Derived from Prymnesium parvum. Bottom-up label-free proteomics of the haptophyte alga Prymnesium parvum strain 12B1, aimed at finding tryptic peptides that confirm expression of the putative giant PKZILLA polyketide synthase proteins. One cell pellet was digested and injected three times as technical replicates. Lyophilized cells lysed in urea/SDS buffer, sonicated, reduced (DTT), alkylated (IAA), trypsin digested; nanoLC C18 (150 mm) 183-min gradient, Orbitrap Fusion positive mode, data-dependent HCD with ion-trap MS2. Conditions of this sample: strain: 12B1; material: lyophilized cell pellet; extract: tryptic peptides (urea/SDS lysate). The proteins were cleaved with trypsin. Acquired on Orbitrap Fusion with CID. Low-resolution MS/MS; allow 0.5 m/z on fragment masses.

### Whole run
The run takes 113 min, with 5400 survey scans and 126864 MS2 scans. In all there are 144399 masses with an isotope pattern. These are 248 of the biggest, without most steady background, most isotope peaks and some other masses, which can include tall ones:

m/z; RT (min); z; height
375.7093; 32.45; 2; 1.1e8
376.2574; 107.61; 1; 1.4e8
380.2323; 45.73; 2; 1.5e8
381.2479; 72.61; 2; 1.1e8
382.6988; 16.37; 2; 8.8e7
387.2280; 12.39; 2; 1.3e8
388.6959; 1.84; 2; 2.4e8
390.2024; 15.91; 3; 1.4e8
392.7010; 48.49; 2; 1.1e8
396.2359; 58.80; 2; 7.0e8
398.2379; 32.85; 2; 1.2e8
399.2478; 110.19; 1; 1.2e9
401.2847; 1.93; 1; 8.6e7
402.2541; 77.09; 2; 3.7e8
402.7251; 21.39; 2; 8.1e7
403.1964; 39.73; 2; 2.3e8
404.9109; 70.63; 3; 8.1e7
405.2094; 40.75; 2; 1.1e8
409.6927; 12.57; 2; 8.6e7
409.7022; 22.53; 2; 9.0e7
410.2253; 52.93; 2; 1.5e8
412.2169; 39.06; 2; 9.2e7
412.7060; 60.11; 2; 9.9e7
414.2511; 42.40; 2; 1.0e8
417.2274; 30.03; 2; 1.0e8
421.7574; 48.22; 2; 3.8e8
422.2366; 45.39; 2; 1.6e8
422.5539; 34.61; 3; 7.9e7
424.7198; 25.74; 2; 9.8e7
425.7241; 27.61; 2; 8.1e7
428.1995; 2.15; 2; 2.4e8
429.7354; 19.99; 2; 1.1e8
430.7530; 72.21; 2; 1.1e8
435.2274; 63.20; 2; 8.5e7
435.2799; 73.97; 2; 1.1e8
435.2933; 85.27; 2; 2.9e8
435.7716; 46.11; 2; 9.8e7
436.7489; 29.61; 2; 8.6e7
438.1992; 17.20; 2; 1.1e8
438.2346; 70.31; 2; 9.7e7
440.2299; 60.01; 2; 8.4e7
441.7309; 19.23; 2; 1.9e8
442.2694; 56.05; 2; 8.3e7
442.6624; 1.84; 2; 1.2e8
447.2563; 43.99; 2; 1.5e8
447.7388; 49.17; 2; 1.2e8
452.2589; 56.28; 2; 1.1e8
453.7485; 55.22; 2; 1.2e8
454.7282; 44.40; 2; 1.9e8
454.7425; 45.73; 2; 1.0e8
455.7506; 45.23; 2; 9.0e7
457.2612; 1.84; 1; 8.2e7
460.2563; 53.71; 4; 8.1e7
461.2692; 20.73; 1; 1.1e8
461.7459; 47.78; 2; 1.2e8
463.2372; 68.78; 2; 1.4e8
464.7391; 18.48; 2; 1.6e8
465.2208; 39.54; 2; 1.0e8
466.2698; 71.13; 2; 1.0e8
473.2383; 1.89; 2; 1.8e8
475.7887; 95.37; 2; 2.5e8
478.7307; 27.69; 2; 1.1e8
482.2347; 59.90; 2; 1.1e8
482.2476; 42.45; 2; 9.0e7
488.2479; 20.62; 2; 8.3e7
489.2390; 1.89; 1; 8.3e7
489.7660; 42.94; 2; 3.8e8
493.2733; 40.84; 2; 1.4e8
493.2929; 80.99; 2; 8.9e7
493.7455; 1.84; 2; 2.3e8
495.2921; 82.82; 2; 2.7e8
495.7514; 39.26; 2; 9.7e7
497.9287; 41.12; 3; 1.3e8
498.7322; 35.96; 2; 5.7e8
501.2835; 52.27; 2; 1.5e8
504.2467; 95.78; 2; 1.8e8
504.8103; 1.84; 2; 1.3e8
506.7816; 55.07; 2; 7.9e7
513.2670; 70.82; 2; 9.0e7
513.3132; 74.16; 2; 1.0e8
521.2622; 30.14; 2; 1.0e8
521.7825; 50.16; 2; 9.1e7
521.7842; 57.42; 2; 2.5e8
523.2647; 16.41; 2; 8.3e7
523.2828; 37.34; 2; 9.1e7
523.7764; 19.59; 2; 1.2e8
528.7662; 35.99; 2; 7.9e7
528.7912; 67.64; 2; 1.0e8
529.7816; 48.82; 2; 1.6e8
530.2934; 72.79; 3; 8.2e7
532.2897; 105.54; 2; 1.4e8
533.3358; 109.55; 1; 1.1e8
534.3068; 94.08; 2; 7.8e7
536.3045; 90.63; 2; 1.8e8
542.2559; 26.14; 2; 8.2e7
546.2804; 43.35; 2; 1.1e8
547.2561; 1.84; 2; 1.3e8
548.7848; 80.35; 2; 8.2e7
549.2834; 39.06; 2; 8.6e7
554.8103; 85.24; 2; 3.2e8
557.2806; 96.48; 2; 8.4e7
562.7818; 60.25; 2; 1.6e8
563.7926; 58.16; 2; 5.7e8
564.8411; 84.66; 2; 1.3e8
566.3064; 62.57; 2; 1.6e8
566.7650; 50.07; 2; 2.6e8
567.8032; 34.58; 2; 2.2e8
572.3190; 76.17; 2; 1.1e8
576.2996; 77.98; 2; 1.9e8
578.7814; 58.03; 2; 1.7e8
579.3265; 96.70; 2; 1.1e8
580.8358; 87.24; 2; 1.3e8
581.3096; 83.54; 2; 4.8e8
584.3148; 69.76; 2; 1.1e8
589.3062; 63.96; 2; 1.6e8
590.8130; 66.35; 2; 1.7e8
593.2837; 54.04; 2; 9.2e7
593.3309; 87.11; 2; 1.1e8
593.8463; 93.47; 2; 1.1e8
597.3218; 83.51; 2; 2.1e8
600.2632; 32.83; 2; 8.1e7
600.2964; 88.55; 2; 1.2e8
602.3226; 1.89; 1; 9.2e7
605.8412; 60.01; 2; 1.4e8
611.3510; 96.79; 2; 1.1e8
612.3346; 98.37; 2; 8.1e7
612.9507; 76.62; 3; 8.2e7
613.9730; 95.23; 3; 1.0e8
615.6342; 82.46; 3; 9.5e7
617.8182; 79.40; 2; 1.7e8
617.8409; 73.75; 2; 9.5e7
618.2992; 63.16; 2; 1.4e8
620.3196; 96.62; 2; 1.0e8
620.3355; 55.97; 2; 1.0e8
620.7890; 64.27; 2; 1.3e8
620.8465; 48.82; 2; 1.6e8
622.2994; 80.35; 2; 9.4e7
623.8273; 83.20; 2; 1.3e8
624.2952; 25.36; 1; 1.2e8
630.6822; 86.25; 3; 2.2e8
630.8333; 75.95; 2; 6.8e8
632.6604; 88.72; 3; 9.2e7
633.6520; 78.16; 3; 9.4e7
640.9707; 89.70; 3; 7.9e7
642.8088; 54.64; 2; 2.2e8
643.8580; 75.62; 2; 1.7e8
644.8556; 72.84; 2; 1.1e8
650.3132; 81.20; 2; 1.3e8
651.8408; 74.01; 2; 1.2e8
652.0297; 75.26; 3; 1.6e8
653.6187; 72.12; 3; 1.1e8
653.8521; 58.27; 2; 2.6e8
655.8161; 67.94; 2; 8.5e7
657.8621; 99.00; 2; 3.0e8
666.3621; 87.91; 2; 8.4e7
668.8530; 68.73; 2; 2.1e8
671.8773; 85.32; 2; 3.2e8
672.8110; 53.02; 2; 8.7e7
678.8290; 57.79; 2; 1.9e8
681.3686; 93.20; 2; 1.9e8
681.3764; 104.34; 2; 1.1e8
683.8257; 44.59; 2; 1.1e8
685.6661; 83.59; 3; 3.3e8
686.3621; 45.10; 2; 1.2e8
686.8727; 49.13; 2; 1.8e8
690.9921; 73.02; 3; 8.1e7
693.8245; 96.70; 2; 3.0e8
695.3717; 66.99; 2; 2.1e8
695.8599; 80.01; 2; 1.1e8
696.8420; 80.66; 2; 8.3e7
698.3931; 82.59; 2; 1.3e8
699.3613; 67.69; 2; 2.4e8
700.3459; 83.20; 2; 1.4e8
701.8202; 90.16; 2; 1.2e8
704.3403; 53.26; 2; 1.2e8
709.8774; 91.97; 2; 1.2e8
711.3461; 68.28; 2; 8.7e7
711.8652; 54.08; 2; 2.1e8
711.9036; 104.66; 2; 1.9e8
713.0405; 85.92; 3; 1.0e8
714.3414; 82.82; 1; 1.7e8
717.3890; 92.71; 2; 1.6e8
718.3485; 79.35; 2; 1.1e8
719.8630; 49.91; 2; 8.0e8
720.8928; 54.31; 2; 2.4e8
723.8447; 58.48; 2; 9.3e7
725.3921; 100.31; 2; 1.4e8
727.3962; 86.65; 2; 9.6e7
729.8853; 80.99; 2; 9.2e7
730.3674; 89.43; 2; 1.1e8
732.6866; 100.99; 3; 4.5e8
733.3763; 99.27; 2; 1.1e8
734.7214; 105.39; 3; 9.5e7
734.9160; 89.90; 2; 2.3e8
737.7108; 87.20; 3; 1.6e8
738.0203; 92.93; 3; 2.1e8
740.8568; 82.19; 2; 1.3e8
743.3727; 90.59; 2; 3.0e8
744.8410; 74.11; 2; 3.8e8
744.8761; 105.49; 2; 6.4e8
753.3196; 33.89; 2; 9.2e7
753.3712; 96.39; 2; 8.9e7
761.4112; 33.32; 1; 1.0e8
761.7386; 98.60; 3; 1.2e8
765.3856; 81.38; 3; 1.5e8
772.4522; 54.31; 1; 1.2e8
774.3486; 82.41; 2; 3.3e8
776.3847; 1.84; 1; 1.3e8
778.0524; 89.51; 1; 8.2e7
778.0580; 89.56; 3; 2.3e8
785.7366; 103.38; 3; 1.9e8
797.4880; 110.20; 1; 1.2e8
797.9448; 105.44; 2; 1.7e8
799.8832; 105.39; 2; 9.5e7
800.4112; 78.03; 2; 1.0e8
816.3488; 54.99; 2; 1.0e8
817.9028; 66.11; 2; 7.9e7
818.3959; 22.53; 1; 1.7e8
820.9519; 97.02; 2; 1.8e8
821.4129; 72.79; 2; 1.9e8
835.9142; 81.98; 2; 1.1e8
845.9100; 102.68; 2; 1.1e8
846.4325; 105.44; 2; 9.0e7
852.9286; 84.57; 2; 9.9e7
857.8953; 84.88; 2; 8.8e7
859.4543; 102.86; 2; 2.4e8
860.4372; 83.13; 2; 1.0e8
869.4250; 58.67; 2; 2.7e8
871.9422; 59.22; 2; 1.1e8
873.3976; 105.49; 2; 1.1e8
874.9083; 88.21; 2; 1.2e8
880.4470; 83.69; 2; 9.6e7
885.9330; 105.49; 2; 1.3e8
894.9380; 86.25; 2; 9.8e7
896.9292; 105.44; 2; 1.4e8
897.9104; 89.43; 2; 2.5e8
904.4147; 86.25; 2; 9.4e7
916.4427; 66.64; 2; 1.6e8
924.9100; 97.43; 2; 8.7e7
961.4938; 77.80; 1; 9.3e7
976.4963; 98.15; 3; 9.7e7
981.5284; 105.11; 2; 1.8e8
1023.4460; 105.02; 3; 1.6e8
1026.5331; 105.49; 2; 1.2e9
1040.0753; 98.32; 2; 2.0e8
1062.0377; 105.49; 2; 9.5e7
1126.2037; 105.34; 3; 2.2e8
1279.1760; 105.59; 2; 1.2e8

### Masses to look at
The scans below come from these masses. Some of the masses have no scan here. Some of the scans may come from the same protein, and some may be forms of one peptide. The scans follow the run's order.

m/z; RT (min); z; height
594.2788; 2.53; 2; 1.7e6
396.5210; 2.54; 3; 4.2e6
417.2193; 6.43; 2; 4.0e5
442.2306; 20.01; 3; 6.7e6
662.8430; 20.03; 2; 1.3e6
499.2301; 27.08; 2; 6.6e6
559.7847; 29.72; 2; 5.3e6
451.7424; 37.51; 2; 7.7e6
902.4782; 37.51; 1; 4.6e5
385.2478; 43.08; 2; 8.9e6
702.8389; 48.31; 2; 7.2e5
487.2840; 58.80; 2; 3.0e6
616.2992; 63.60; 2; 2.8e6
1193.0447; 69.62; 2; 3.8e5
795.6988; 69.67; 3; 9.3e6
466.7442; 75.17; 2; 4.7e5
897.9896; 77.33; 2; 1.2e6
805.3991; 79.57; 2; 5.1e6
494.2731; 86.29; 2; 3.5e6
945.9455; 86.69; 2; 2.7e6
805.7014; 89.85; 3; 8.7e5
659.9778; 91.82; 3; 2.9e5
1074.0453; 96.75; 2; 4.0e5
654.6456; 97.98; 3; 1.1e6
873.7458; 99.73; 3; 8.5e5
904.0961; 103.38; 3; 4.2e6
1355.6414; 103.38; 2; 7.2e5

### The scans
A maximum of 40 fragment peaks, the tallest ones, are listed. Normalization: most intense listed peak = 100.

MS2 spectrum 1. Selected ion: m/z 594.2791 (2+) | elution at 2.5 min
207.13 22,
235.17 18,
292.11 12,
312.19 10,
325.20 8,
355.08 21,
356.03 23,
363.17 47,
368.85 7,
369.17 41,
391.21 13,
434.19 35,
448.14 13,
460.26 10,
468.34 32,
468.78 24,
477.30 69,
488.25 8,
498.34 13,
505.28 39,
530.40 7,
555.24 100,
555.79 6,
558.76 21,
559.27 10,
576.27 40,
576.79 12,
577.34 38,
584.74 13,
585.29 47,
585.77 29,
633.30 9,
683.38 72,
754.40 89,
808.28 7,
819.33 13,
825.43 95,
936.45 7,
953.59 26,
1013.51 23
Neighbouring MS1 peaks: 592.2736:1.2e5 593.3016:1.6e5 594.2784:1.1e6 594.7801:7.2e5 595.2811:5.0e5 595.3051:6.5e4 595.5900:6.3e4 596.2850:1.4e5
Proposed peptides:
1. AYQAAQGEGHR (0.99)
Assigned peaks: a2 at 207.13; b2 at 235.17; y2 at 312.19; b3 at 363.17; y7-18(2+) at 368.85; y3 at 369.17; b4 at 434.19; y9(2+) at 477.30; b5-17 at 488.25; y4 at 498.34; b5 at 505.28; y5 at 555.24; y10(2+) at 558.76; p-18(2+) at 585.29; b6 at 633.30; y6 at 683.38; y7 at 754.40; y8-17 at 808.28; b8 at 819.33; y8 at 825.43; y9-17 at 936.45; y9 at 953.59; b10 at 1013.51

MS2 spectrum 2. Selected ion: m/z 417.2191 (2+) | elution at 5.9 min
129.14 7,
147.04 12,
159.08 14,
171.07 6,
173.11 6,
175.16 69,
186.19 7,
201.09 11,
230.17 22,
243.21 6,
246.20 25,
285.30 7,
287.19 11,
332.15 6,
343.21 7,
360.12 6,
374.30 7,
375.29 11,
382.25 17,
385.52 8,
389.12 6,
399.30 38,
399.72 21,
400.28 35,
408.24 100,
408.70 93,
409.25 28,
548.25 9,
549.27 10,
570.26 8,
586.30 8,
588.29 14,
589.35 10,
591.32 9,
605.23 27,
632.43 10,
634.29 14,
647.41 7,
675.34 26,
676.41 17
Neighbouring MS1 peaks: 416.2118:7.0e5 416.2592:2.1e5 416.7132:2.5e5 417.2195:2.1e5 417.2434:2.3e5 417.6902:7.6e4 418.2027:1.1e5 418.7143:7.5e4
Proposed peptides:
1. TGSNVEVK (0.98)
Assigned peaks: y1-18 at 129.14; y1 at 147.04; b2 at 159.08; y2 or b3 at 246.20; a4 at 332.15; b4-17 at 343.21; b4 at 360.12; y3 at 375.29; p-18(2+) at 408.24; b6 or y5 at 588.29; y6 at 675.34

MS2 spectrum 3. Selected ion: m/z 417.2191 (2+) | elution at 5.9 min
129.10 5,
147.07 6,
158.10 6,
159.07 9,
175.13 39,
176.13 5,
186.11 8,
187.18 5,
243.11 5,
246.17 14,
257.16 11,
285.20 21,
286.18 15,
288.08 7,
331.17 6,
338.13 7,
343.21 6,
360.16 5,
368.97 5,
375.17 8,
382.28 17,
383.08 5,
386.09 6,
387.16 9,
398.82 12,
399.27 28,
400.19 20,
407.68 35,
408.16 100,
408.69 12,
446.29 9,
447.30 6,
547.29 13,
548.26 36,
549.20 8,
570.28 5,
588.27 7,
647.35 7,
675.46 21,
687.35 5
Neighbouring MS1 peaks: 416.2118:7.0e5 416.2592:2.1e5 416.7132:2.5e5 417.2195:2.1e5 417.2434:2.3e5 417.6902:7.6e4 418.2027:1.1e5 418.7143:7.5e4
The same precursor as scan 2 and at about the same time. The peaks in common include that scan's b2, b4, y1, y3 and y6.
Proposed peptides:
1. TGSNVEVK (0.99)
Assigned peaks: y1-18 at 129.10; y1 at 147.07; b2 at 159.07; y2 or b3 at 246.17; b4-17 at 343.21; b4 at 360.16; y3 at 375.17; p-18(2+) at 408.16; y6 at 675.46; b7 at 687.35

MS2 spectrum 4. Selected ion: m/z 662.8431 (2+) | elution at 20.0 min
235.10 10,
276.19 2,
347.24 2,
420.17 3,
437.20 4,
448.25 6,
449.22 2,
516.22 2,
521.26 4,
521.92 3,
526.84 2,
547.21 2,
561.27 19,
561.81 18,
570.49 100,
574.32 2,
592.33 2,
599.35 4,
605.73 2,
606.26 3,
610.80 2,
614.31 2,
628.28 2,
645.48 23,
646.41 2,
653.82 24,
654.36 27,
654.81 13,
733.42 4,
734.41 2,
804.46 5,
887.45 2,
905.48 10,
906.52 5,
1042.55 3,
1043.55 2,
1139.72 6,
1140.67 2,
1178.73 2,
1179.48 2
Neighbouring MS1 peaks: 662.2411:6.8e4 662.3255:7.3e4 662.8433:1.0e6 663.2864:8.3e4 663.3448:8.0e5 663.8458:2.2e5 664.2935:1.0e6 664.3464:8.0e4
Proposed peptides:
1. NAPHTASVVTAEK (0.99)
Assigned peaks: y2 at 276.19; y3 at 347.24; b4 at 420.17; y4 at 448.25; y4 isotope at 449.22; b5 at 521.26; y10(2+) at 521.92; y11-18(2+) at 561.27; y11(2+) at 570.49; b6-18 at 574.32; b6 at 592.33; y6-18 at 628.28; p-18(2+) at 653.82; y7 at 733.42; y7 isotope at 734.41; y8 at 804.46; y9-18 at 887.45; y9 at 905.48; y9 isotope at 906.52; y10 at 1042.55; y10 isotope at 1043.55; y11 at 1139.72; y11 isotope at 1140.67

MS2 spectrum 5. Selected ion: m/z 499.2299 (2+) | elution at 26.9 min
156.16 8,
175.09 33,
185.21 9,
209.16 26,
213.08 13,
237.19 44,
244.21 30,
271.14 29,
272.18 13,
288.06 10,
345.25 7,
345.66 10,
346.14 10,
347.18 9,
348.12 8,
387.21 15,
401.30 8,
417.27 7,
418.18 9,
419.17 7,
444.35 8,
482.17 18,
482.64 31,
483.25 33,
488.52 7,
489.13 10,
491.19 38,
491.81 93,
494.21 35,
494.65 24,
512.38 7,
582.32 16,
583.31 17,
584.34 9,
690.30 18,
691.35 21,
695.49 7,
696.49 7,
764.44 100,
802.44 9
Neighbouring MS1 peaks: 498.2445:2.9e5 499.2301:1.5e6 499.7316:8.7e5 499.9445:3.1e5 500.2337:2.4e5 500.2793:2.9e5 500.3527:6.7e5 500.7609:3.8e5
Proposed peptides: no confident match

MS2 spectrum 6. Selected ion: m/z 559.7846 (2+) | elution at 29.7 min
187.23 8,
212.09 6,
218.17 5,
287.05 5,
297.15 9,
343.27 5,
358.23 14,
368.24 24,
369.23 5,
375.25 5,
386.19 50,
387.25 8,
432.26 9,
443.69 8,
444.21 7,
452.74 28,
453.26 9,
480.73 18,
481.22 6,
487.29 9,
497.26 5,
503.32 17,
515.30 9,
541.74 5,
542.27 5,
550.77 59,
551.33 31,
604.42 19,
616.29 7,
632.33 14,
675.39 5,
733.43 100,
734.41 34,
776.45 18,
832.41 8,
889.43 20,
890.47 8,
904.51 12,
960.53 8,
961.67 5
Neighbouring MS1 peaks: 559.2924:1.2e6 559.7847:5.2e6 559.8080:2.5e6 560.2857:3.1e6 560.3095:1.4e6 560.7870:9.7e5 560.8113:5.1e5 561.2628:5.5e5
Proposed peptides:
1. ASAGVTEADVAK (0.99)
Assigned peaks: b3-18 at 212.09; y2 at 218.17; b4 at 287.05; a5 at 358.23; b5-18 at 368.24; b5 at 386.19; b5 isotope at 387.25; y4 at 432.26; y10(2+) at 480.73; b6 at 487.29; y5 at 503.32; y11-18(2+) at 515.30; p-18(2+) at 550.77; b7 at 616.29; y6 at 632.33; y7 at 733.43; y7 isotope at 734.41; y8 at 832.41; y9 at 889.43; y9 isotope at 890.47; y10 at 960.53; y10 isotope at 961.67

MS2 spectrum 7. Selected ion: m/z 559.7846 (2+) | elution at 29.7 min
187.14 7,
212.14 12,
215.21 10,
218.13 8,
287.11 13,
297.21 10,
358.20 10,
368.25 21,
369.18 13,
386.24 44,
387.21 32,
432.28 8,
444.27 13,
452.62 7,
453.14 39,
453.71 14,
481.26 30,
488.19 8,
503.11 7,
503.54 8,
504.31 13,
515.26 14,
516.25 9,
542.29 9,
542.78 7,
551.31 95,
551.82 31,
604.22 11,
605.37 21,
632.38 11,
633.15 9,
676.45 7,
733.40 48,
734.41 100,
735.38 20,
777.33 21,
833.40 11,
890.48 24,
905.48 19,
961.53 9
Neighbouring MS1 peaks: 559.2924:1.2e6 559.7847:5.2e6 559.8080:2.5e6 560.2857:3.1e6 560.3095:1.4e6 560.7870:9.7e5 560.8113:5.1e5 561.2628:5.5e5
Same precursor as scan 6 and at about the same time. Recurring here: that scan's b4, b5, y2, y4, y5, y6 and y7.
Proposed peptides:
1. ASAGVTEADVAK (0.99)
Assigned peaks: b3-18 at 212.14; y2 at 218.13; b4 at 287.11; a5 at 358.20; b5-18 at 368.25; b5 at 386.24; y4 at 432.28; y5 at 503.54; y6 at 632.38; y7 at 733.40

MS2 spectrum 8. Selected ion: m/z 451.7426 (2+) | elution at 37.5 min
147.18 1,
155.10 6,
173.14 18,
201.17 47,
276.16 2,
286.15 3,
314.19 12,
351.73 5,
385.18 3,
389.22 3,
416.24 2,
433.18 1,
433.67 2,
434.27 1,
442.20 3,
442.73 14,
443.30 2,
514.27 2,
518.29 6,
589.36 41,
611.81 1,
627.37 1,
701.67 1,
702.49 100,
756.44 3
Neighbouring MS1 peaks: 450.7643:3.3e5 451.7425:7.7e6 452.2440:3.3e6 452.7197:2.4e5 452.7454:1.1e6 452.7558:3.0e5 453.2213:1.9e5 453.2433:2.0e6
Proposed peptides:
1. AEIAEIEK (0.99)
Assigned peaks: y1 at 147.18; a2 at 173.14; b2 at 201.17; y2 at 276.16; b3 at 314.19; y6(2+) at 351.73; b4 at 385.18; y3 at 389.22; y7(2+) at 416.24; p-18(2+) at 442.73; b5 at 514.27; y4 at 518.29; y5 at 589.36; b6 at 627.37; y6 at 702.49; b7 at 756.44

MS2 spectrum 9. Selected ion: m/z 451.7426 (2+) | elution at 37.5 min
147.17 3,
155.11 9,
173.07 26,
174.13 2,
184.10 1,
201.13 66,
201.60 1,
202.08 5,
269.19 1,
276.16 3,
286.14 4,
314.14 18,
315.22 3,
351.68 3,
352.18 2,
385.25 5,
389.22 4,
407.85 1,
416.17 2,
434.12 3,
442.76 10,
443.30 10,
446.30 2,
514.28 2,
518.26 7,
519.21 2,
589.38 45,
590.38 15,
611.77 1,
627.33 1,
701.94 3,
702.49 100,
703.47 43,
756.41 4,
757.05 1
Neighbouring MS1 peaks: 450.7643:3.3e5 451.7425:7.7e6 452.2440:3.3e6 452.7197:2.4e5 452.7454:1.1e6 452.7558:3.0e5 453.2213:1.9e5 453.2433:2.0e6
The same precursor as scan 8 and at about the same time. Shared peaks include that scan's b7, y1, y2, y3, y4, y5, y6 and y6(2+).
Proposed peptides:
1. AEIAEIEK (0.99)
Assigned peaks: y1 at 147.17; a2 at 173.07; b2 at 201.13; y2 at 276.16; b3 at 314.14; y6(2+) at 351.68; b4 at 385.25; y3 at 389.22; p-18(2+) at 442.76; b5 at 514.28; y4 at 518.26; y4 isotope at 519.21; y5 at 589.38; y5 isotope at 590.38; b6 at 627.33; y6 at 702.49; y6 isotope at 703.47; b7 at 756.41

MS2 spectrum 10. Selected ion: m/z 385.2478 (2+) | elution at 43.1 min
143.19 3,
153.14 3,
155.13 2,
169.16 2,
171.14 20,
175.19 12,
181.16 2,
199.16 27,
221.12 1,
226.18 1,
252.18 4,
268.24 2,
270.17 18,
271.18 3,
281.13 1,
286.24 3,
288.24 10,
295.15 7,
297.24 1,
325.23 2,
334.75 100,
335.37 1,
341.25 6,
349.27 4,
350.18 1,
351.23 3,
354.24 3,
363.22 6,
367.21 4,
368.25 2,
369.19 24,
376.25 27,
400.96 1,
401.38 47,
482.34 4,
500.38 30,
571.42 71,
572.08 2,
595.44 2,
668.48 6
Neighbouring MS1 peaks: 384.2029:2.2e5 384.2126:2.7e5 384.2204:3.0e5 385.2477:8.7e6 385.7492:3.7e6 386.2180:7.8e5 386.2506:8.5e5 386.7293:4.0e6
Proposed peptides:
1. TPAVILR (0.99)
Assigned peaks: a2 at 171.14; y1 at 175.19; b2-18 at 181.16; b2 at 199.16; b3-18 at 252.18; b3 at 270.17; y5(2+) at 286.24; y2 at 288.24; y6(2+) at 334.75; a4 at 341.25; b4-18 at 351.23; b4 at 369.19; p-18(2+) at 376.25; y3 at 401.38; b5 at 482.34; y4 at 500.38; y5 at 571.42; b6 at 595.44; y6 at 668.48

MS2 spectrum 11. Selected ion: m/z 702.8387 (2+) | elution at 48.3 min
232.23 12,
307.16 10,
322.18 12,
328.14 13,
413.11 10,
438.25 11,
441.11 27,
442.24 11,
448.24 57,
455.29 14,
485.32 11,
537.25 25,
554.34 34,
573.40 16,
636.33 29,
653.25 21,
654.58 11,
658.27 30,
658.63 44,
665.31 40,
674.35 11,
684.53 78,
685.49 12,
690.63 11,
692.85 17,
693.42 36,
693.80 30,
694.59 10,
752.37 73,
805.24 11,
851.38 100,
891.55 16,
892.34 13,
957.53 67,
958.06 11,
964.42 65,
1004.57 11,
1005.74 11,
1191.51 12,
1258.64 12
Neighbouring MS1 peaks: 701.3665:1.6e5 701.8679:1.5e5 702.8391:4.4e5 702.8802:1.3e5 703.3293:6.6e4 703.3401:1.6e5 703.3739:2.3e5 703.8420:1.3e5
Proposed peptides:
1. VNNLIVSGGEDC[Carbamidomethyl]K (0.99)
Assigned peaks: y2 at 307.16; b3 at 328.14; a4 at 413.11; b4 at 441.11; b4 isotope at 442.24; b5-17 at 537.25; b5 at 554.34; b6-17 at 636.33; b6 or y12(2+) at 653.25; y6 at 665.31; p-18(2+) at 693.42; y7 at 752.37; y8 at 851.38; y9 at 964.42; y11 at 1191.51; b12 at 1258.64

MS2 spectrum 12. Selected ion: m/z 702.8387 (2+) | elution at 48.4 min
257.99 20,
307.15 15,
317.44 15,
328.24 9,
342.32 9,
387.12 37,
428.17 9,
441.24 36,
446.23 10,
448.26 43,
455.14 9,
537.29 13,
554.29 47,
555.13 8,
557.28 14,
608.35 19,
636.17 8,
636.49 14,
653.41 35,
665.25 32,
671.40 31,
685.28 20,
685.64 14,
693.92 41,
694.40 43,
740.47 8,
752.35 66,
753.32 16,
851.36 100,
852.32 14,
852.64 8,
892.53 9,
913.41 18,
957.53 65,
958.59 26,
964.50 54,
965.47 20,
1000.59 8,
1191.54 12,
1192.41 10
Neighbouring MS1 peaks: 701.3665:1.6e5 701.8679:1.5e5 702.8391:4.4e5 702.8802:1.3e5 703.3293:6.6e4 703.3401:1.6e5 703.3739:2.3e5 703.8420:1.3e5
Same precursor as scan 11 and at about the same time. Shared peaks include scan 11's b4, b5, y2, y6, y7, y8, y9 and y11.
Proposed peptides:
1. VNNLIVSGGEDC[Carbamidomethyl]K (0.99)
Assigned peaks: y2 at 307.15; b3 at 328.24; b4 at 441.24; b5-17 at 537.29; b5 at 554.29; b5 isotope at 555.13; y5 at 608.35; b6 at 653.41; y6 at 665.25; p-18(2+) at 693.92; b7 at 740.47; y7 at 752.35; y7 isotope at 753.32; y8 at 851.36; y8 isotope at 852.32; y9 at 964.50; y11 at 1191.54; y11 isotope at 1192.41

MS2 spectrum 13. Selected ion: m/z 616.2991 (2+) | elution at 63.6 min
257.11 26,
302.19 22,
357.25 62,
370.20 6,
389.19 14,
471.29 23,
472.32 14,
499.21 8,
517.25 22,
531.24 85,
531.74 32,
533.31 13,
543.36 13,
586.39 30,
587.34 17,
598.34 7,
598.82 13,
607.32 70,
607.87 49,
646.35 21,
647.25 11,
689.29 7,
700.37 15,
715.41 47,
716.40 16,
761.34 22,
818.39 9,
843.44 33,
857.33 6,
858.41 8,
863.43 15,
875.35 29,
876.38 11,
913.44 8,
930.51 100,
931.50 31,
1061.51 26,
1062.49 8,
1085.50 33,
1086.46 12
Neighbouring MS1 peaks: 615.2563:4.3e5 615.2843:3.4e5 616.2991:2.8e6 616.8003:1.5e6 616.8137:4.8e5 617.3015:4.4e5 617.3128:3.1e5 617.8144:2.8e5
Proposed peptides:
1. GLMSQEDNPLK (0.99)
Assigned peaks: b3 at 302.19; y3 at 357.25; b4 at 389.19; y4 at 471.29; b5-18 at 499.21; b5 at 517.25; y9(2+) at 531.24; y5 at 586.39; p-18(2+) at 607.32; b6 at 646.35; b6 isotope at 647.25; y6 at 715.41; y6 isotope at 716.40; b7 at 761.34; y7 at 843.44; b8-18 at 857.33; b8-17 at 858.41; b8 at 875.35; b8 isotope at 876.38; y8-17 at 913.44; y8 at 930.51; y8 isotope at 931.50; y9 at 1061.51; y9 isotope at 1062.49; b10 at 1085.50; b10 isotope at 1086.46

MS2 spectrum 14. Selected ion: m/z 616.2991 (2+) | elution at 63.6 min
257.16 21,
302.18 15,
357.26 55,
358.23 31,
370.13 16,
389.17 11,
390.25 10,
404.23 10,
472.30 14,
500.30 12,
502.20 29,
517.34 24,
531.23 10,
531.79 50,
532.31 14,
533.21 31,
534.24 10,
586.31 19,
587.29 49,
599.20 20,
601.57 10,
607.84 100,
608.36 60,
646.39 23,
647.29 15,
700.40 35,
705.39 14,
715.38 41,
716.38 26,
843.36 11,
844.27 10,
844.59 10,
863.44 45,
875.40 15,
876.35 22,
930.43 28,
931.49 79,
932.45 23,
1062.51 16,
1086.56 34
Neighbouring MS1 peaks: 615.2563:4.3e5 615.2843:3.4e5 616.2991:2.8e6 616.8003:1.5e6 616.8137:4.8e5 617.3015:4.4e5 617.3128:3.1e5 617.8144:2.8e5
Same precursor as scan 13 and at about the same time. Recurring here: that scan's b6, b8, y3, y5, y6, y7, y8 and y9(2+).
Proposed peptides:
1. GLMSQEDNPLK (0.99)
Assigned peaks: b3 at 302.18; y3 at 357.26; b4 at 389.17; b5-17 at 500.30; b5 at 517.34; y9(2+) at 531.23; y5 at 586.31; b6 at 646.39; y6 at 715.38; y7 at 843.36; b8 at 875.40; y8 at 930.43

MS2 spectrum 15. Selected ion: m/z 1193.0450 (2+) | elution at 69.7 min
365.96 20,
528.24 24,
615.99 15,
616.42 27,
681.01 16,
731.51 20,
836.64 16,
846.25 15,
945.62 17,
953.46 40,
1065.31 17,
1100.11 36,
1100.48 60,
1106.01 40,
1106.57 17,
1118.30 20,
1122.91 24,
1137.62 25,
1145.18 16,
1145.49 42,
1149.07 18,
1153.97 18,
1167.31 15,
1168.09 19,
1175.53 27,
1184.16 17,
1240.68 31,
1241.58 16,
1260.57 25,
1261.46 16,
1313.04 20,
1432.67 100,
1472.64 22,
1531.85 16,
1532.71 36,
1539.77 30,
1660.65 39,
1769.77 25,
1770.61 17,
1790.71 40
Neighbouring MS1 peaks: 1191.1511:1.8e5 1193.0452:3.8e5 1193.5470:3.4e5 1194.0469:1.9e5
Proposed peptides:
1. ADKPAIEEVGDDAEVDDSGVEPK (0.90)
Assigned peaks: y6 at 616.42; y7 at 731.51; b8-18 at 836.64; y8 at 846.25; y9 at 945.62; b9 at 953.46; y21(2+) at 1100.48; y11 at 1145.49; p-18(2+) at 1184.16; b12 at 1240.68; b12 isotope at 1241.58; y12 at 1260.57; y12 isotope at 1261.46; y14 at 1432.67; y15 at 1531.85; b15 at 1539.77; y16 at 1660.65; b17 at 1769.77; b17 isotope at 1770.61

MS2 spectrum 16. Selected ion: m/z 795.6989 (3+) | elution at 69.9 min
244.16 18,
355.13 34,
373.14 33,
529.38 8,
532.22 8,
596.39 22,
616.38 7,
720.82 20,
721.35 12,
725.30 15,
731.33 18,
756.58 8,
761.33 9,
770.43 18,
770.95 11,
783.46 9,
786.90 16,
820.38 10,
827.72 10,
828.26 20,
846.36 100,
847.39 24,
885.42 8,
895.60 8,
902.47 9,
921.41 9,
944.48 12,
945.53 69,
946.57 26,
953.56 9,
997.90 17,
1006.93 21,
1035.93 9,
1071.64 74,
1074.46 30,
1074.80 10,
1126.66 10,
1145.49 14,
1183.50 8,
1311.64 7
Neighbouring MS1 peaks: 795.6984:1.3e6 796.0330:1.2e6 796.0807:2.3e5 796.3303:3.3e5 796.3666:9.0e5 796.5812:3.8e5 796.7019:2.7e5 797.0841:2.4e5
The same neutral mass as scan 15, at another charge and at about the same time. Shared peaks include that scan's b9, y6, y7, y8, y9 and y11.
Proposed peptides:
1. ADKPAIEEVGDDAEVDDSGVEPK (0.99)
Assigned peaks: y2 at 244.16; y3-18 at 355.13; y3 at 373.14; y5 at 529.38; b6 at 596.39; y6 at 616.38; b14(2+) at 720.82; b7 at 725.30; y7 at 731.33; b15-18(2+) at 761.33; b15(2+) at 770.43; b16(2+) at 827.72; y8 at 846.36; y8 isotope at 847.39; b17(2+) at 885.42; y17(2+) at 895.60; y9 at 945.53; y9 isotope at 946.57; b9 at 953.56; b20-18(2+) at 997.90; b20(2+) at 1006.93; y20(2+) at 1035.93; b21(2+) at 1071.64; y10 at 1074.46; y11 at 1145.49; b13 at 1311.64

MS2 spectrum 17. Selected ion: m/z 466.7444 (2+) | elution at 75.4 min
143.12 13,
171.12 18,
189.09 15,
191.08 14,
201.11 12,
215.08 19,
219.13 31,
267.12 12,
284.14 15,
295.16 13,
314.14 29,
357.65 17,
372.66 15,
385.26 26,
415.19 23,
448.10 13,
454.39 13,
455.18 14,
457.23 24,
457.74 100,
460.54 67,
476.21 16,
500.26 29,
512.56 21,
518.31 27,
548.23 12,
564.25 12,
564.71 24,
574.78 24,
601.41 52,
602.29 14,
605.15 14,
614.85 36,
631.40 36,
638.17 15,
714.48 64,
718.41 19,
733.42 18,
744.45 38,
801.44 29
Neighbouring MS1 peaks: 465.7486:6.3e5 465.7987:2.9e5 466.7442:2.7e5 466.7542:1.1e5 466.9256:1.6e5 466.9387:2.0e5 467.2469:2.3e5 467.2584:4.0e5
Proposed peptides:
1. MSLTDPLR (0.99)
Assigned peaks: a2 at 191.08; b2-18 at 201.11; b2 at 219.13; b3-18 at 314.14; y3 at 385.26; b4-18 at 415.19; p-18(2+) at 457.74; y4 at 500.26; b5 at 548.23; y5 at 601.41; y5 isotope at 602.29; y6 at 714.48; y7 at 801.44

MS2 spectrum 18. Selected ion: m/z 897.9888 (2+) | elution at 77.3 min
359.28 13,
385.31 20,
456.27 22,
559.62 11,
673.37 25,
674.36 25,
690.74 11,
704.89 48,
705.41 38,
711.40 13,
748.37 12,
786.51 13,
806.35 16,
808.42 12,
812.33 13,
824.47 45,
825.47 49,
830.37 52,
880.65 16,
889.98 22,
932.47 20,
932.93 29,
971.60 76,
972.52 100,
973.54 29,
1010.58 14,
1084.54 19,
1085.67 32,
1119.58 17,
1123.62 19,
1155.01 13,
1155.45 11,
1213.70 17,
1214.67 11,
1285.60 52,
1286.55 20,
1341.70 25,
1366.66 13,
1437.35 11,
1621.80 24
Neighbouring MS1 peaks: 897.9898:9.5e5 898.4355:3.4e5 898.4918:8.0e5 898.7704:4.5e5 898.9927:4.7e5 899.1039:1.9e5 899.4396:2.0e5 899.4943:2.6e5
Proposed peptides:
1. LAQAAQQIGQLNEAAIR (0.90)
Assigned peaks: y3 at 359.28; y5 at 559.62; y6 at 673.37; b7 at 711.40; y7 at 786.51; b8-18 or y15(2+) at 806.35; b8 at 824.47; y9 at 971.60; y10 at 1084.54

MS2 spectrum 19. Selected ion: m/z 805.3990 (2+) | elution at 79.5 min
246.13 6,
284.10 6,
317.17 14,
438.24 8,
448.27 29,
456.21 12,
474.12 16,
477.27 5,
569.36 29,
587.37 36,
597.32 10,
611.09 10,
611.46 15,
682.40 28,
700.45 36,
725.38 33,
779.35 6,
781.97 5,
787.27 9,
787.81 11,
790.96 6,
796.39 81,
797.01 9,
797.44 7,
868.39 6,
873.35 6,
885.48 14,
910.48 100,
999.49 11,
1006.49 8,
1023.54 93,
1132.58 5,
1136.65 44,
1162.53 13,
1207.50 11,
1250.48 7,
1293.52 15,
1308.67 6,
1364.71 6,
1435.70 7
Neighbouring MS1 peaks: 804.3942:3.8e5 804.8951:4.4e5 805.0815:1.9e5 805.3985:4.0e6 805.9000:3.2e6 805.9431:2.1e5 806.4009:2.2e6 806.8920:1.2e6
Proposed peptides:
1. ATETAILNANYMAAR (0.99)
Assigned peaks: y2 at 246.13; b3-18 at 284.10; y3 at 317.17; y4 at 448.27; b5-18 at 456.21; b5 at 474.12; b6-18 at 569.36; b6 at 587.37; y5 at 611.46; b7-18 at 682.40; b7 at 700.45; y6 at 725.38; y7-17 at 779.35; b9-17 at 868.39; b9 at 885.48; y8 at 910.48; b10 at 999.49; y9-17 at 1006.49; y9 at 1023.54; y10 at 1136.65; b11 at 1162.53; y11 at 1207.50; b12 at 1293.52; y12 at 1308.67; b13 at 1364.71; b14 at 1435.70

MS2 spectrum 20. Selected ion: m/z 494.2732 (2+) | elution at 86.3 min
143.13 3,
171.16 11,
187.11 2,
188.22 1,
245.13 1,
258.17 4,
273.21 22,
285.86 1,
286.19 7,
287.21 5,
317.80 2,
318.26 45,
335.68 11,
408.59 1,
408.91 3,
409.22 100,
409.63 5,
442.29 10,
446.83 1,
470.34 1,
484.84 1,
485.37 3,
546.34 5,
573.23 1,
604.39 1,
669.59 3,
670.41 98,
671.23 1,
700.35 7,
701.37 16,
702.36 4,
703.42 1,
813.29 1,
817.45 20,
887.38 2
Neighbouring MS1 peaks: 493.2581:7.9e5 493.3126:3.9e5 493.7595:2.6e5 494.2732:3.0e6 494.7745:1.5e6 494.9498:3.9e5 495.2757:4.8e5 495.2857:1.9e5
Proposed peptides:
1. AVFPMPGLR (0.99)
Assigned peaks: a2 at 143.13; b2 at 171.16; b3 at 318.26; y6(2+) at 335.68; y7(2+) at 409.22; y4 at 442.29; p-18(2+) at 485.37; b5 at 546.34; y6 at 670.41; y6 isotope at 671.23; b7 at 700.35; y7 at 817.45

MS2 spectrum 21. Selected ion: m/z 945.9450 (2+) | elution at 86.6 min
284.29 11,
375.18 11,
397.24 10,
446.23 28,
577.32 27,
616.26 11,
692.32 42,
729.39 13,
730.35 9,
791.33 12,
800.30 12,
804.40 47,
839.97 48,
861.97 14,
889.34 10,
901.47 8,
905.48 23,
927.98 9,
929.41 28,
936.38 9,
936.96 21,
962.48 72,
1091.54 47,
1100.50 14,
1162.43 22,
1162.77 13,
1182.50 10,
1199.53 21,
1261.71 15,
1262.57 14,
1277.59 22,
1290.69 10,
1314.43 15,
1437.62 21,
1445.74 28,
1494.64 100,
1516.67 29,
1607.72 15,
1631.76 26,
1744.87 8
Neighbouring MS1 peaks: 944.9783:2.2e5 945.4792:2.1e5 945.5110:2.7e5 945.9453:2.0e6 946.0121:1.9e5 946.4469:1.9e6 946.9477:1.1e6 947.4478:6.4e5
Proposed peptides:
1. IVAIGC[Carbamidomethyl]DAEGNVDMADLK (0.99)
Assigned peaks: b3 at 284.29; y3 at 375.18; b4 at 397.24; y4 at 446.23; y5 at 577.32; y6 at 692.32; b7 at 729.39; y7 at 791.33; b8 at 800.30; y15(2+) at 804.40; y16(2+) at 839.97; y17(2+) at 889.34; a9 at 901.47; y8 at 905.48; b9 at 929.41; p-18(2+) at 936.96; y9 at 962.48; y10 at 1091.54; b11 at 1100.50; y11 at 1162.43; b12-17 at 1182.50; b12 at 1199.53; y12 at 1277.59; y13 at 1437.62; b14 at 1445.74; y14 at 1494.64; b15 at 1516.67; y15 at 1607.72; b16 at 1631.76; b17 at 1744.87

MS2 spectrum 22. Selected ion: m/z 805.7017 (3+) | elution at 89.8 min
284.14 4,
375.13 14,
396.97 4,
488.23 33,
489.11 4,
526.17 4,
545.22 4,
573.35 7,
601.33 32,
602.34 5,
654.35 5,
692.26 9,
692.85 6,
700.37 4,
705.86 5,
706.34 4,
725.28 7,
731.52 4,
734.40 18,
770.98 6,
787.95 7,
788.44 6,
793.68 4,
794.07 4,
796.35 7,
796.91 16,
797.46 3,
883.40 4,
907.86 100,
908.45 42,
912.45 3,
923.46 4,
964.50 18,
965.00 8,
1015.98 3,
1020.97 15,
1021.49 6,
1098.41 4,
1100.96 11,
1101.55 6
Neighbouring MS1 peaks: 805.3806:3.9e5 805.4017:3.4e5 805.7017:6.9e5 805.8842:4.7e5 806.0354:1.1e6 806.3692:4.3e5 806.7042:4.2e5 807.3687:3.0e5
Proposed peptides:
1. DVC[Carbamidomethyl]LIPVSAHGTNPASAAMC[Carbamidomethyl]GMR (0.99)
Assigned peaks: b3 at 375.13; b4 at 488.23; b4 isotope at 489.11; b5 at 601.33; b5 isotope at 602.34; y5 at 654.35; y6 at 725.28; b14(2+) at 731.52; y21(3+) at 734.40; y7 at 796.35; b7 at 797.46; y8 at 883.40; y18(2+) at 907.86; y19(2+) at 964.50; y20(2+) at 1020.97; y21(2+) at 1100.96

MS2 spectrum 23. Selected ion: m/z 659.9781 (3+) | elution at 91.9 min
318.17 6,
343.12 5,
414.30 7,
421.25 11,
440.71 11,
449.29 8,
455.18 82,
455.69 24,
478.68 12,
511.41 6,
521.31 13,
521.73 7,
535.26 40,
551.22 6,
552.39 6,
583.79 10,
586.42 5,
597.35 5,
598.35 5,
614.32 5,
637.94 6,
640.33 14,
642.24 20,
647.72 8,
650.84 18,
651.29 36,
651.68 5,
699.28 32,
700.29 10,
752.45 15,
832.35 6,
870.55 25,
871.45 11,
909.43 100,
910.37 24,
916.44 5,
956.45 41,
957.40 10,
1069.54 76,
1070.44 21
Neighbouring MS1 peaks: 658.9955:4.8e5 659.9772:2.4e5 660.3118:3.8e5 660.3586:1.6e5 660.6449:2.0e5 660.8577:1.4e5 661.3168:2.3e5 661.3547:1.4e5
Proposed peptides:
1. DISLVHC[Carbamidomethyl]MIPLGSC[Carbamidomethyl]TM[Oxidation]K (0.90)
Assigned peaks: y8(2+) at 455.18; b8(2+) at 478.68; b9(2+) at 535.26; b10(2+) at 583.79; b11(2+) at 640.33; y5 at 642.24; y6 at 699.28; y6 isotope at 700.29; y8 at 909.43; y8 isotope at 910.37; b16(2+) at 916.44; b8 at 956.45; b8 isotope at 957.40; b9 at 1069.54; b9 isotope at 1070.44

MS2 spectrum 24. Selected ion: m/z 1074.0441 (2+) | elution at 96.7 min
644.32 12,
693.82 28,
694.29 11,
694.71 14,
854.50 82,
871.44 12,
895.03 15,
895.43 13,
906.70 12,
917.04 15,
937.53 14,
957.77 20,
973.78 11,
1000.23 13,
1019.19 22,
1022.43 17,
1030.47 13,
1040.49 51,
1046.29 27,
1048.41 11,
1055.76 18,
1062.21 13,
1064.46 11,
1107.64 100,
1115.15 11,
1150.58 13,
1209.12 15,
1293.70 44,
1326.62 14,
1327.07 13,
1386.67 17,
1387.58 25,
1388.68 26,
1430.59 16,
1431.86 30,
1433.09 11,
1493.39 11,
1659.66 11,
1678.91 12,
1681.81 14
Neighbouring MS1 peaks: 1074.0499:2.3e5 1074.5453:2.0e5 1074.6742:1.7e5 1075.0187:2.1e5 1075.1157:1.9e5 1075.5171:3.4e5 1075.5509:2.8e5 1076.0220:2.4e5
Proposed peptides:
1. VIC[Carbamidomethyl]TFQGAYPGVPLTGPDVR (0.60)
Assigned peaks: y6 at 644.32; y8 at 854.50; b9-18 at 1022.43; b9 at 1040.49; y11 at 1107.64; b12 at 1293.70

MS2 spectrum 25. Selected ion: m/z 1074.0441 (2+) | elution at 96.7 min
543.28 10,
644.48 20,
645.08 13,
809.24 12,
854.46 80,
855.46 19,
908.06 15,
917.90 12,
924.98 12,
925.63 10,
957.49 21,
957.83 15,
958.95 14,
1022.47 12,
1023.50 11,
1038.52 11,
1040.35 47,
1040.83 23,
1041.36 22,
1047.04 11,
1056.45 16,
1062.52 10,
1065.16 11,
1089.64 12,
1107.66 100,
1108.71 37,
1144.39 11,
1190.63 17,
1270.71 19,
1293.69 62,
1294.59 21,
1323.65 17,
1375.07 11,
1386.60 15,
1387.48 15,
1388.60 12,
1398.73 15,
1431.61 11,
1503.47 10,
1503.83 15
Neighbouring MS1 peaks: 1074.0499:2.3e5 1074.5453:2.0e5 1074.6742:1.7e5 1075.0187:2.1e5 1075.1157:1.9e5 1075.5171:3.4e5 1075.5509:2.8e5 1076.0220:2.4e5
Proposed peptides:
1. VIC[Carbamidomethyl]TFQGAYPGVPLTGPDVR (0.90)
Assigned peaks: y5 at 543.28; y6 at 644.48; y8 at 854.46; y8 isotope at 855.46; b9-18 at 1022.47; b9 at 1040.35; p-18(2+) at 1065.16; y11-18 at 1089.64; y11 at 1107.66; y11 isotope at 1108.71; y12 at 1270.71; b12 at 1293.69; b12 isotope at 1294.59; y14 at 1398.73; b14 at 1503.83

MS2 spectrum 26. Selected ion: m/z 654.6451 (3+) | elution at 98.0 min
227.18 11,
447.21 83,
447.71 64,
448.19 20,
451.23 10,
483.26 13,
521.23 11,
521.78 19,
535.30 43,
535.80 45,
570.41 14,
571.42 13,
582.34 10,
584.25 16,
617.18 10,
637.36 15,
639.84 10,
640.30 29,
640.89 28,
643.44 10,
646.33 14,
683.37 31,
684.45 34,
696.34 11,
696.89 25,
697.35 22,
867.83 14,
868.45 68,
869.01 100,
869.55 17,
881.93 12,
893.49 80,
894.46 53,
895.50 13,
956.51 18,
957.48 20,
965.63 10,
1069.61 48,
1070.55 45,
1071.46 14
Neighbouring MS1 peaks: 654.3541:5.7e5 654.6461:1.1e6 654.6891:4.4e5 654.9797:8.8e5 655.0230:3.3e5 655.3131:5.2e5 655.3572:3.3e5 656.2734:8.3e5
Against scan 23, the neutral mass is about 16.00 Da lighter. The peaks in common include that scan's b8, b9, b9(2+) and b10(2+). Moved by the same mass, divided by the ion's charge: scan 23's y6 to 683.37, y8 to 893.49, y8(2+) to 447.21.
Proposed peptides:
1. DISLVHC[Carbamidomethyl]MIPLGSC[Carbamidomethyl]TMK (0.90)
Assigned peaks: y8(2+) at 447.21; y4-18 at 521.23; b9(2+) at 535.30; b10(2+) at 584.25; a6 at 637.36; b11(2+) or y11-18(2+) at 640.30; y6 at 683.37; y15(2+) at 867.83; y8 at 893.49; y8 isotope at 894.46; b8 at 956.51; b9 at 1069.61

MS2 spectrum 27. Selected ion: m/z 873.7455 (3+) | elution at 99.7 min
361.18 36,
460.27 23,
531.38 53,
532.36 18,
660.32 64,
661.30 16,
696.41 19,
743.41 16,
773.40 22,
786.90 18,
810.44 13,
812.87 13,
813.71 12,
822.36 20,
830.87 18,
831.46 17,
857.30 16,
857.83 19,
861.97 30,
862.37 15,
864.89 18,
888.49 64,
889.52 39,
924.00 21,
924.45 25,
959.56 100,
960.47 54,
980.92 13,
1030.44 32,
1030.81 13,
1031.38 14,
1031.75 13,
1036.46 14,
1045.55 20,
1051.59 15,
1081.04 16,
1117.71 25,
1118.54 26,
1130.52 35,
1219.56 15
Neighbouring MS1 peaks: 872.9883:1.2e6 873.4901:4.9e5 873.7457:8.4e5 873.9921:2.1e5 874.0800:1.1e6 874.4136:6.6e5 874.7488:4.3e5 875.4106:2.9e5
Proposed peptides:
1. LSSTHLGLSC[Carbamidomethyl]DETTSAADLEAVWR (0.90)
Assigned peaks: y2 at 361.18; y3 at 460.27; y4 at 531.38; y4 isotope at 532.36; y5 at 660.32; y5 isotope at 661.30; b7 at 696.41; y6 at 773.40; b16(2+) at 830.87; y15(2+) at 862.37; y7 at 888.49; y7 isotope at 889.52; b18(2+) at 924.00; y8 at 959.56; y8 isotope at 960.47; b19(2+) at 980.92; y9 at 1030.44; y10 at 1117.71; b22(2+) at 1130.52

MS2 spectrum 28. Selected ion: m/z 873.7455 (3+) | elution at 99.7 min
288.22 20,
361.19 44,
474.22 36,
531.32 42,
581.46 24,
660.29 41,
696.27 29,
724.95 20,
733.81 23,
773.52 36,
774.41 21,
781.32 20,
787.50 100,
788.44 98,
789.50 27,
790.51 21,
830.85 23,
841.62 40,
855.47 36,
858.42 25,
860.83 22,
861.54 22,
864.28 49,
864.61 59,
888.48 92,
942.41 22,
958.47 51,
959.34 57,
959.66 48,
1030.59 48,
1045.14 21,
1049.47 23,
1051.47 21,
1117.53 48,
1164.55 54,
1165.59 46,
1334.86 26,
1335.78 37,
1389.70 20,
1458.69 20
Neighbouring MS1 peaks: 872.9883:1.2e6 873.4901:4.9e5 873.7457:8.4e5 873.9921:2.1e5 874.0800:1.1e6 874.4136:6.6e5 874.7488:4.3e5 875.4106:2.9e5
The same precursor as scan 27 and at about the same time. Recurring here: scan 27's b16(2+), y2, y4, y6, y7, y8, y9 and y10.
Proposed peptides:
1. LSSTHLGLSC[Carbamidomethyl]DETTSAADLEAVWR (0.90)
Assigned peaks: b3 at 288.22; y2 at 361.19; y4 at 531.32; y5 or y12(2+) at 660.29; b7 at 696.27; y13(2+) at 724.95; y6 at 773.52; y6 isotope at 774.41; a8 at 781.32; b16(2+) at 830.85; y7 at 888.48; y8-17 at 942.41; y8 at 959.34; y9 at 1030.59; b20(2+) at 1045.14; y10 at 1117.53

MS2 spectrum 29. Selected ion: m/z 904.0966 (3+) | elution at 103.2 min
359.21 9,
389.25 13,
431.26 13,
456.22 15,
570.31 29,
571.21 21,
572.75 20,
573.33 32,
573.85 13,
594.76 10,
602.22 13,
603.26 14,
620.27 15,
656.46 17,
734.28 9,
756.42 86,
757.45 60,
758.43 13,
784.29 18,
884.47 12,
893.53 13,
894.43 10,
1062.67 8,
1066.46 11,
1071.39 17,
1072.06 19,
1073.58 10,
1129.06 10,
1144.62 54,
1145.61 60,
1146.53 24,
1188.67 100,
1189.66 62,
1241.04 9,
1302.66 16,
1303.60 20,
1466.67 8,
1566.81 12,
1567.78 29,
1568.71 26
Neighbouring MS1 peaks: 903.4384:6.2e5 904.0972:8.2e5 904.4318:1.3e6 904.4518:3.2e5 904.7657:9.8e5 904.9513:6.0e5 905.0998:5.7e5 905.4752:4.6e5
Proposed peptides:
1. NVLENPGWYTQYTPYQPEVAQGR (0.90)
Assigned peaks: y4 at 431.26; b4 at 456.22; b5 at 570.31; y10(2+) at 572.75; y7 at 756.42; b13(2+) at 784.29; y8 at 884.47; b8-17 at 893.53; y18(2+) at 1071.39; b9 at 1073.58; y10 at 1144.62; b11 at 1302.66; b13 at 1566.81

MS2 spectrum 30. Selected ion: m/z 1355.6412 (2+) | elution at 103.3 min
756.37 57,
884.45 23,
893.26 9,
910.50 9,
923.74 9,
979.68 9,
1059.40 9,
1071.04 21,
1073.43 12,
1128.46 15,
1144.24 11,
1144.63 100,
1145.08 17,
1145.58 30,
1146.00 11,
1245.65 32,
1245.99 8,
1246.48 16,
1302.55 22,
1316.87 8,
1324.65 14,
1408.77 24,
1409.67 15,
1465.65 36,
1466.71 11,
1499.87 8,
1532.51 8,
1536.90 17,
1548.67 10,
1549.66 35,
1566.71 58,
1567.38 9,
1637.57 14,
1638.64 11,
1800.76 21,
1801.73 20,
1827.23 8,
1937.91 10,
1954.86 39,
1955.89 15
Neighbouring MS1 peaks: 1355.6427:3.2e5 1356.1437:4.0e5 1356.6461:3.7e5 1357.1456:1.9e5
The same neutral mass as scan 29, at another charge and at about the same time. The peaks in common include that scan's b9, b11, b13, y7, y8, y10 and y18(2+).
Proposed peptides:
1. NVLENPGWYTQYTPYQPEVAQGR (0.90)
Assigned peaks: y7 at 756.37; y8 at 884.45; b8-17 at 893.26; b8 at 910.50; y18(2+) at 1071.04; b9 at 1073.43; y19(2+) at 1128.46; y10 at 1144.63; y11 at 1245.65; b11 at 1302.55; y12 at 1408.77; y12 isotope at 1409.67; b12 at 1465.65; b12 isotope at 1466.71; y13 at 1536.90; b13-18 at 1548.67; b13-17 at 1549.66; b13 at 1566.71; y14 at 1637.57; y14 isotope at 1638.64; y15 at 1800.76; y15 isotope at 1801.73; b16-17 at 1937.91; b16 at 1954.86; b16 isotope at 1955.89

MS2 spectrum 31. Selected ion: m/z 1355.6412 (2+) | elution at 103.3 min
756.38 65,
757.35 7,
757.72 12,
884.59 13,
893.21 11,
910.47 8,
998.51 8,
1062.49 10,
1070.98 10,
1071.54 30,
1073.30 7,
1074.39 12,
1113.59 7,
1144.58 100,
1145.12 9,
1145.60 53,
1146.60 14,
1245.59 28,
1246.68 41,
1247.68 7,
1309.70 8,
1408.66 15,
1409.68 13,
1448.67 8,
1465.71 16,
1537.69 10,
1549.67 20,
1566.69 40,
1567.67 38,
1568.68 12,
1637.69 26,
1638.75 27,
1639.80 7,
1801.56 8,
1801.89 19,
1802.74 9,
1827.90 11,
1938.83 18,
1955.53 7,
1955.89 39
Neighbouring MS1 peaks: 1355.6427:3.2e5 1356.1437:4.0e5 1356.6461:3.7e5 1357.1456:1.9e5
Same precursor as scan 30 and at about the same time. The peaks in common include scan 30's b13, y7, y8, y10, y11, y12, y14 and y18(2+).
Proposed peptides:
1. NVLENPGWYTQYTPYQPEVAQGR (0.90)
Assigned peaks: y7 at 756.38; y7 isotope at 757.35; y8 at 884.59; b8 at 910.47; y18(2+) at 1070.98; b9 at 1073.30; y10 at 1144.58; y11 at 1245.59; y12 at 1408.66; y12 isotope at 1409.68; b12-17 at 1448.67; b12 at 1465.71; b13-17 at 1549.67; b13 at 1566.69; b13 isotope at 1567.67; y14 at 1637.69; y14 isotope at 1638.75

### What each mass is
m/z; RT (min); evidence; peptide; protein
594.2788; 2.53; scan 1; AYQAAQGEGHR; Glycine cleavage system P protein (A0AB34I7M3)
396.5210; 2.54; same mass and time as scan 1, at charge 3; AYQAAQGEGHR; Glycine cleavage system P protein (A0AB34I7M3)
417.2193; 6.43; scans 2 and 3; TGSNVEVK; Chromo domain-containing protein (A0AB34JUW1)
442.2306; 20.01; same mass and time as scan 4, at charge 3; NAPHTASVVTAEK; Glycine cleavage system P protein (A0AB34I7M3)
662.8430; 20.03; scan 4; NAPHTASVVTAEK; Glycine cleavage system P protein (A0AB34I7M3)
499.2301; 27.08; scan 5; not assigned; -
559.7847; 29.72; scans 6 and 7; ASAGVTEADVAK; Glycine cleavage system P protein (A0AB34I7M3)
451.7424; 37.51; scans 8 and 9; AEIAEIEK; Glycine cleavage system P protein (A0AB34I7M3)
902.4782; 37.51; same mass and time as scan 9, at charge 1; AEIAEIEK; Glycine cleavage system P protein (A0AB34I7M3)
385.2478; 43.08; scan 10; TPAVILR; Glycine cleavage system P protein (A0AB34I7M3)
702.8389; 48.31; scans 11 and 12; VNNLIVSGGEDC[Carbamidomethyl]K; Intraflagellar transport protein 80 homolog (A0AB34IDM8)
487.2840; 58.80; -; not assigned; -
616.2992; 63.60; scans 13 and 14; GLMSQEDNPLK; Glycine cleavage system P protein (A0AB34I7M3)
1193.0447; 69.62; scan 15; ADKPAIEEVGDDAEVDDSGVEPK; NAC-A/B domain-containing protein (A0AB34JX86)
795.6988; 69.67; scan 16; ADKPAIEEVGDDAEVDDSGVEPK; NAC-A/B domain-containing protein (A0AB34JX86)
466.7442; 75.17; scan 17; MSLTDPLR; Superoxide dismutase copper/zinc binding domain-containing protein (A0AB34ILQ9)
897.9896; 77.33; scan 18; LAQAAQQIGQLNEAAIR; Intraflagellar transport protein 80 homolog (A0AB34IDM8)
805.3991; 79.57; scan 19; ATETAILNANYMAAR; Glycine cleavage system P protein (A0AB34I7M3)
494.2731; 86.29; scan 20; AVFPMPGLR; Glycine cleavage system P protein (A0AB34I7M3)
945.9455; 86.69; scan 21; IVAIGC[Carbamidomethyl]DAEGNVDMADLK; Glycine cleavage system P protein (A0AB34I7M3)
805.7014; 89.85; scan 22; DVC[Carbamidomethyl]LIPVSAHGTNPASAAMC[Carbamidomethyl]GMR; Glycine cleavage system P protein (A0AB34I7M3)
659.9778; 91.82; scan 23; DISLVHC[Carbamidomethyl]MIPLGSC[Carbamidomethyl]TM[Oxidation]K; Glycine cleavage system P protein (A0AB34I7M3)
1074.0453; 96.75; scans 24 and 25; VIC[Carbamidomethyl]TFQGAYPGVPLTGPDVR; Superoxide dismutase copper/zinc binding domain-containing protein (A0AB34ILQ9)
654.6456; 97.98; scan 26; DISLVHC[Carbamidomethyl]MIPLGSC[Carbamidomethyl]TMK; Glycine cleavage system P protein (A0AB34I7M3)
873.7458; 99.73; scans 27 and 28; LSSTHLGLSC[Carbamidomethyl]DETTSAADLEAVWR; Glycine cleavage system P protein (A0AB34I7M3)
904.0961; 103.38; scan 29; NVLENPGWYTQYTPYQPEVAQGR; Glycine cleavage system P protein (A0AB34I7M3)
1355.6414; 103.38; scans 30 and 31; NVLENPGWYTQYTPYQPEVAQGR; Glycine cleavage system P protein (A0AB34I7M3)

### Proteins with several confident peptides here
- Scans 1, 4, 6, 7, 8, 9, 10, 13, 14, 19, 20, 21, 22, 23, 26, 27, 28, 29, 30 and 31: 13 peptides of Glycine cleavage system P protein (AB1Y20_017002, A0AB34I7M3). These scans cover residues 106-135, 429-452, 510-526, 596-647, 791-805, 834-845, 890-921 and 931-939 of its 980 residues.
- Scans 11, 12 and 18: 2 peptides of Intraflagellar transport protein 80 homolog (AB1Y20_016665, A0AB34IDM8). These scans cover residues 196-208 and 727-743 of its 763 residues.
- Scans 17 and 25: 2 peptides of Superoxide dismutase copper/zinc binding domain-containing protein (AB1Y20_013071, A0AB34ILQ9). These scans cover residues 150-157 and 213-232 of its 432 residues. Scan 24 may belong here too.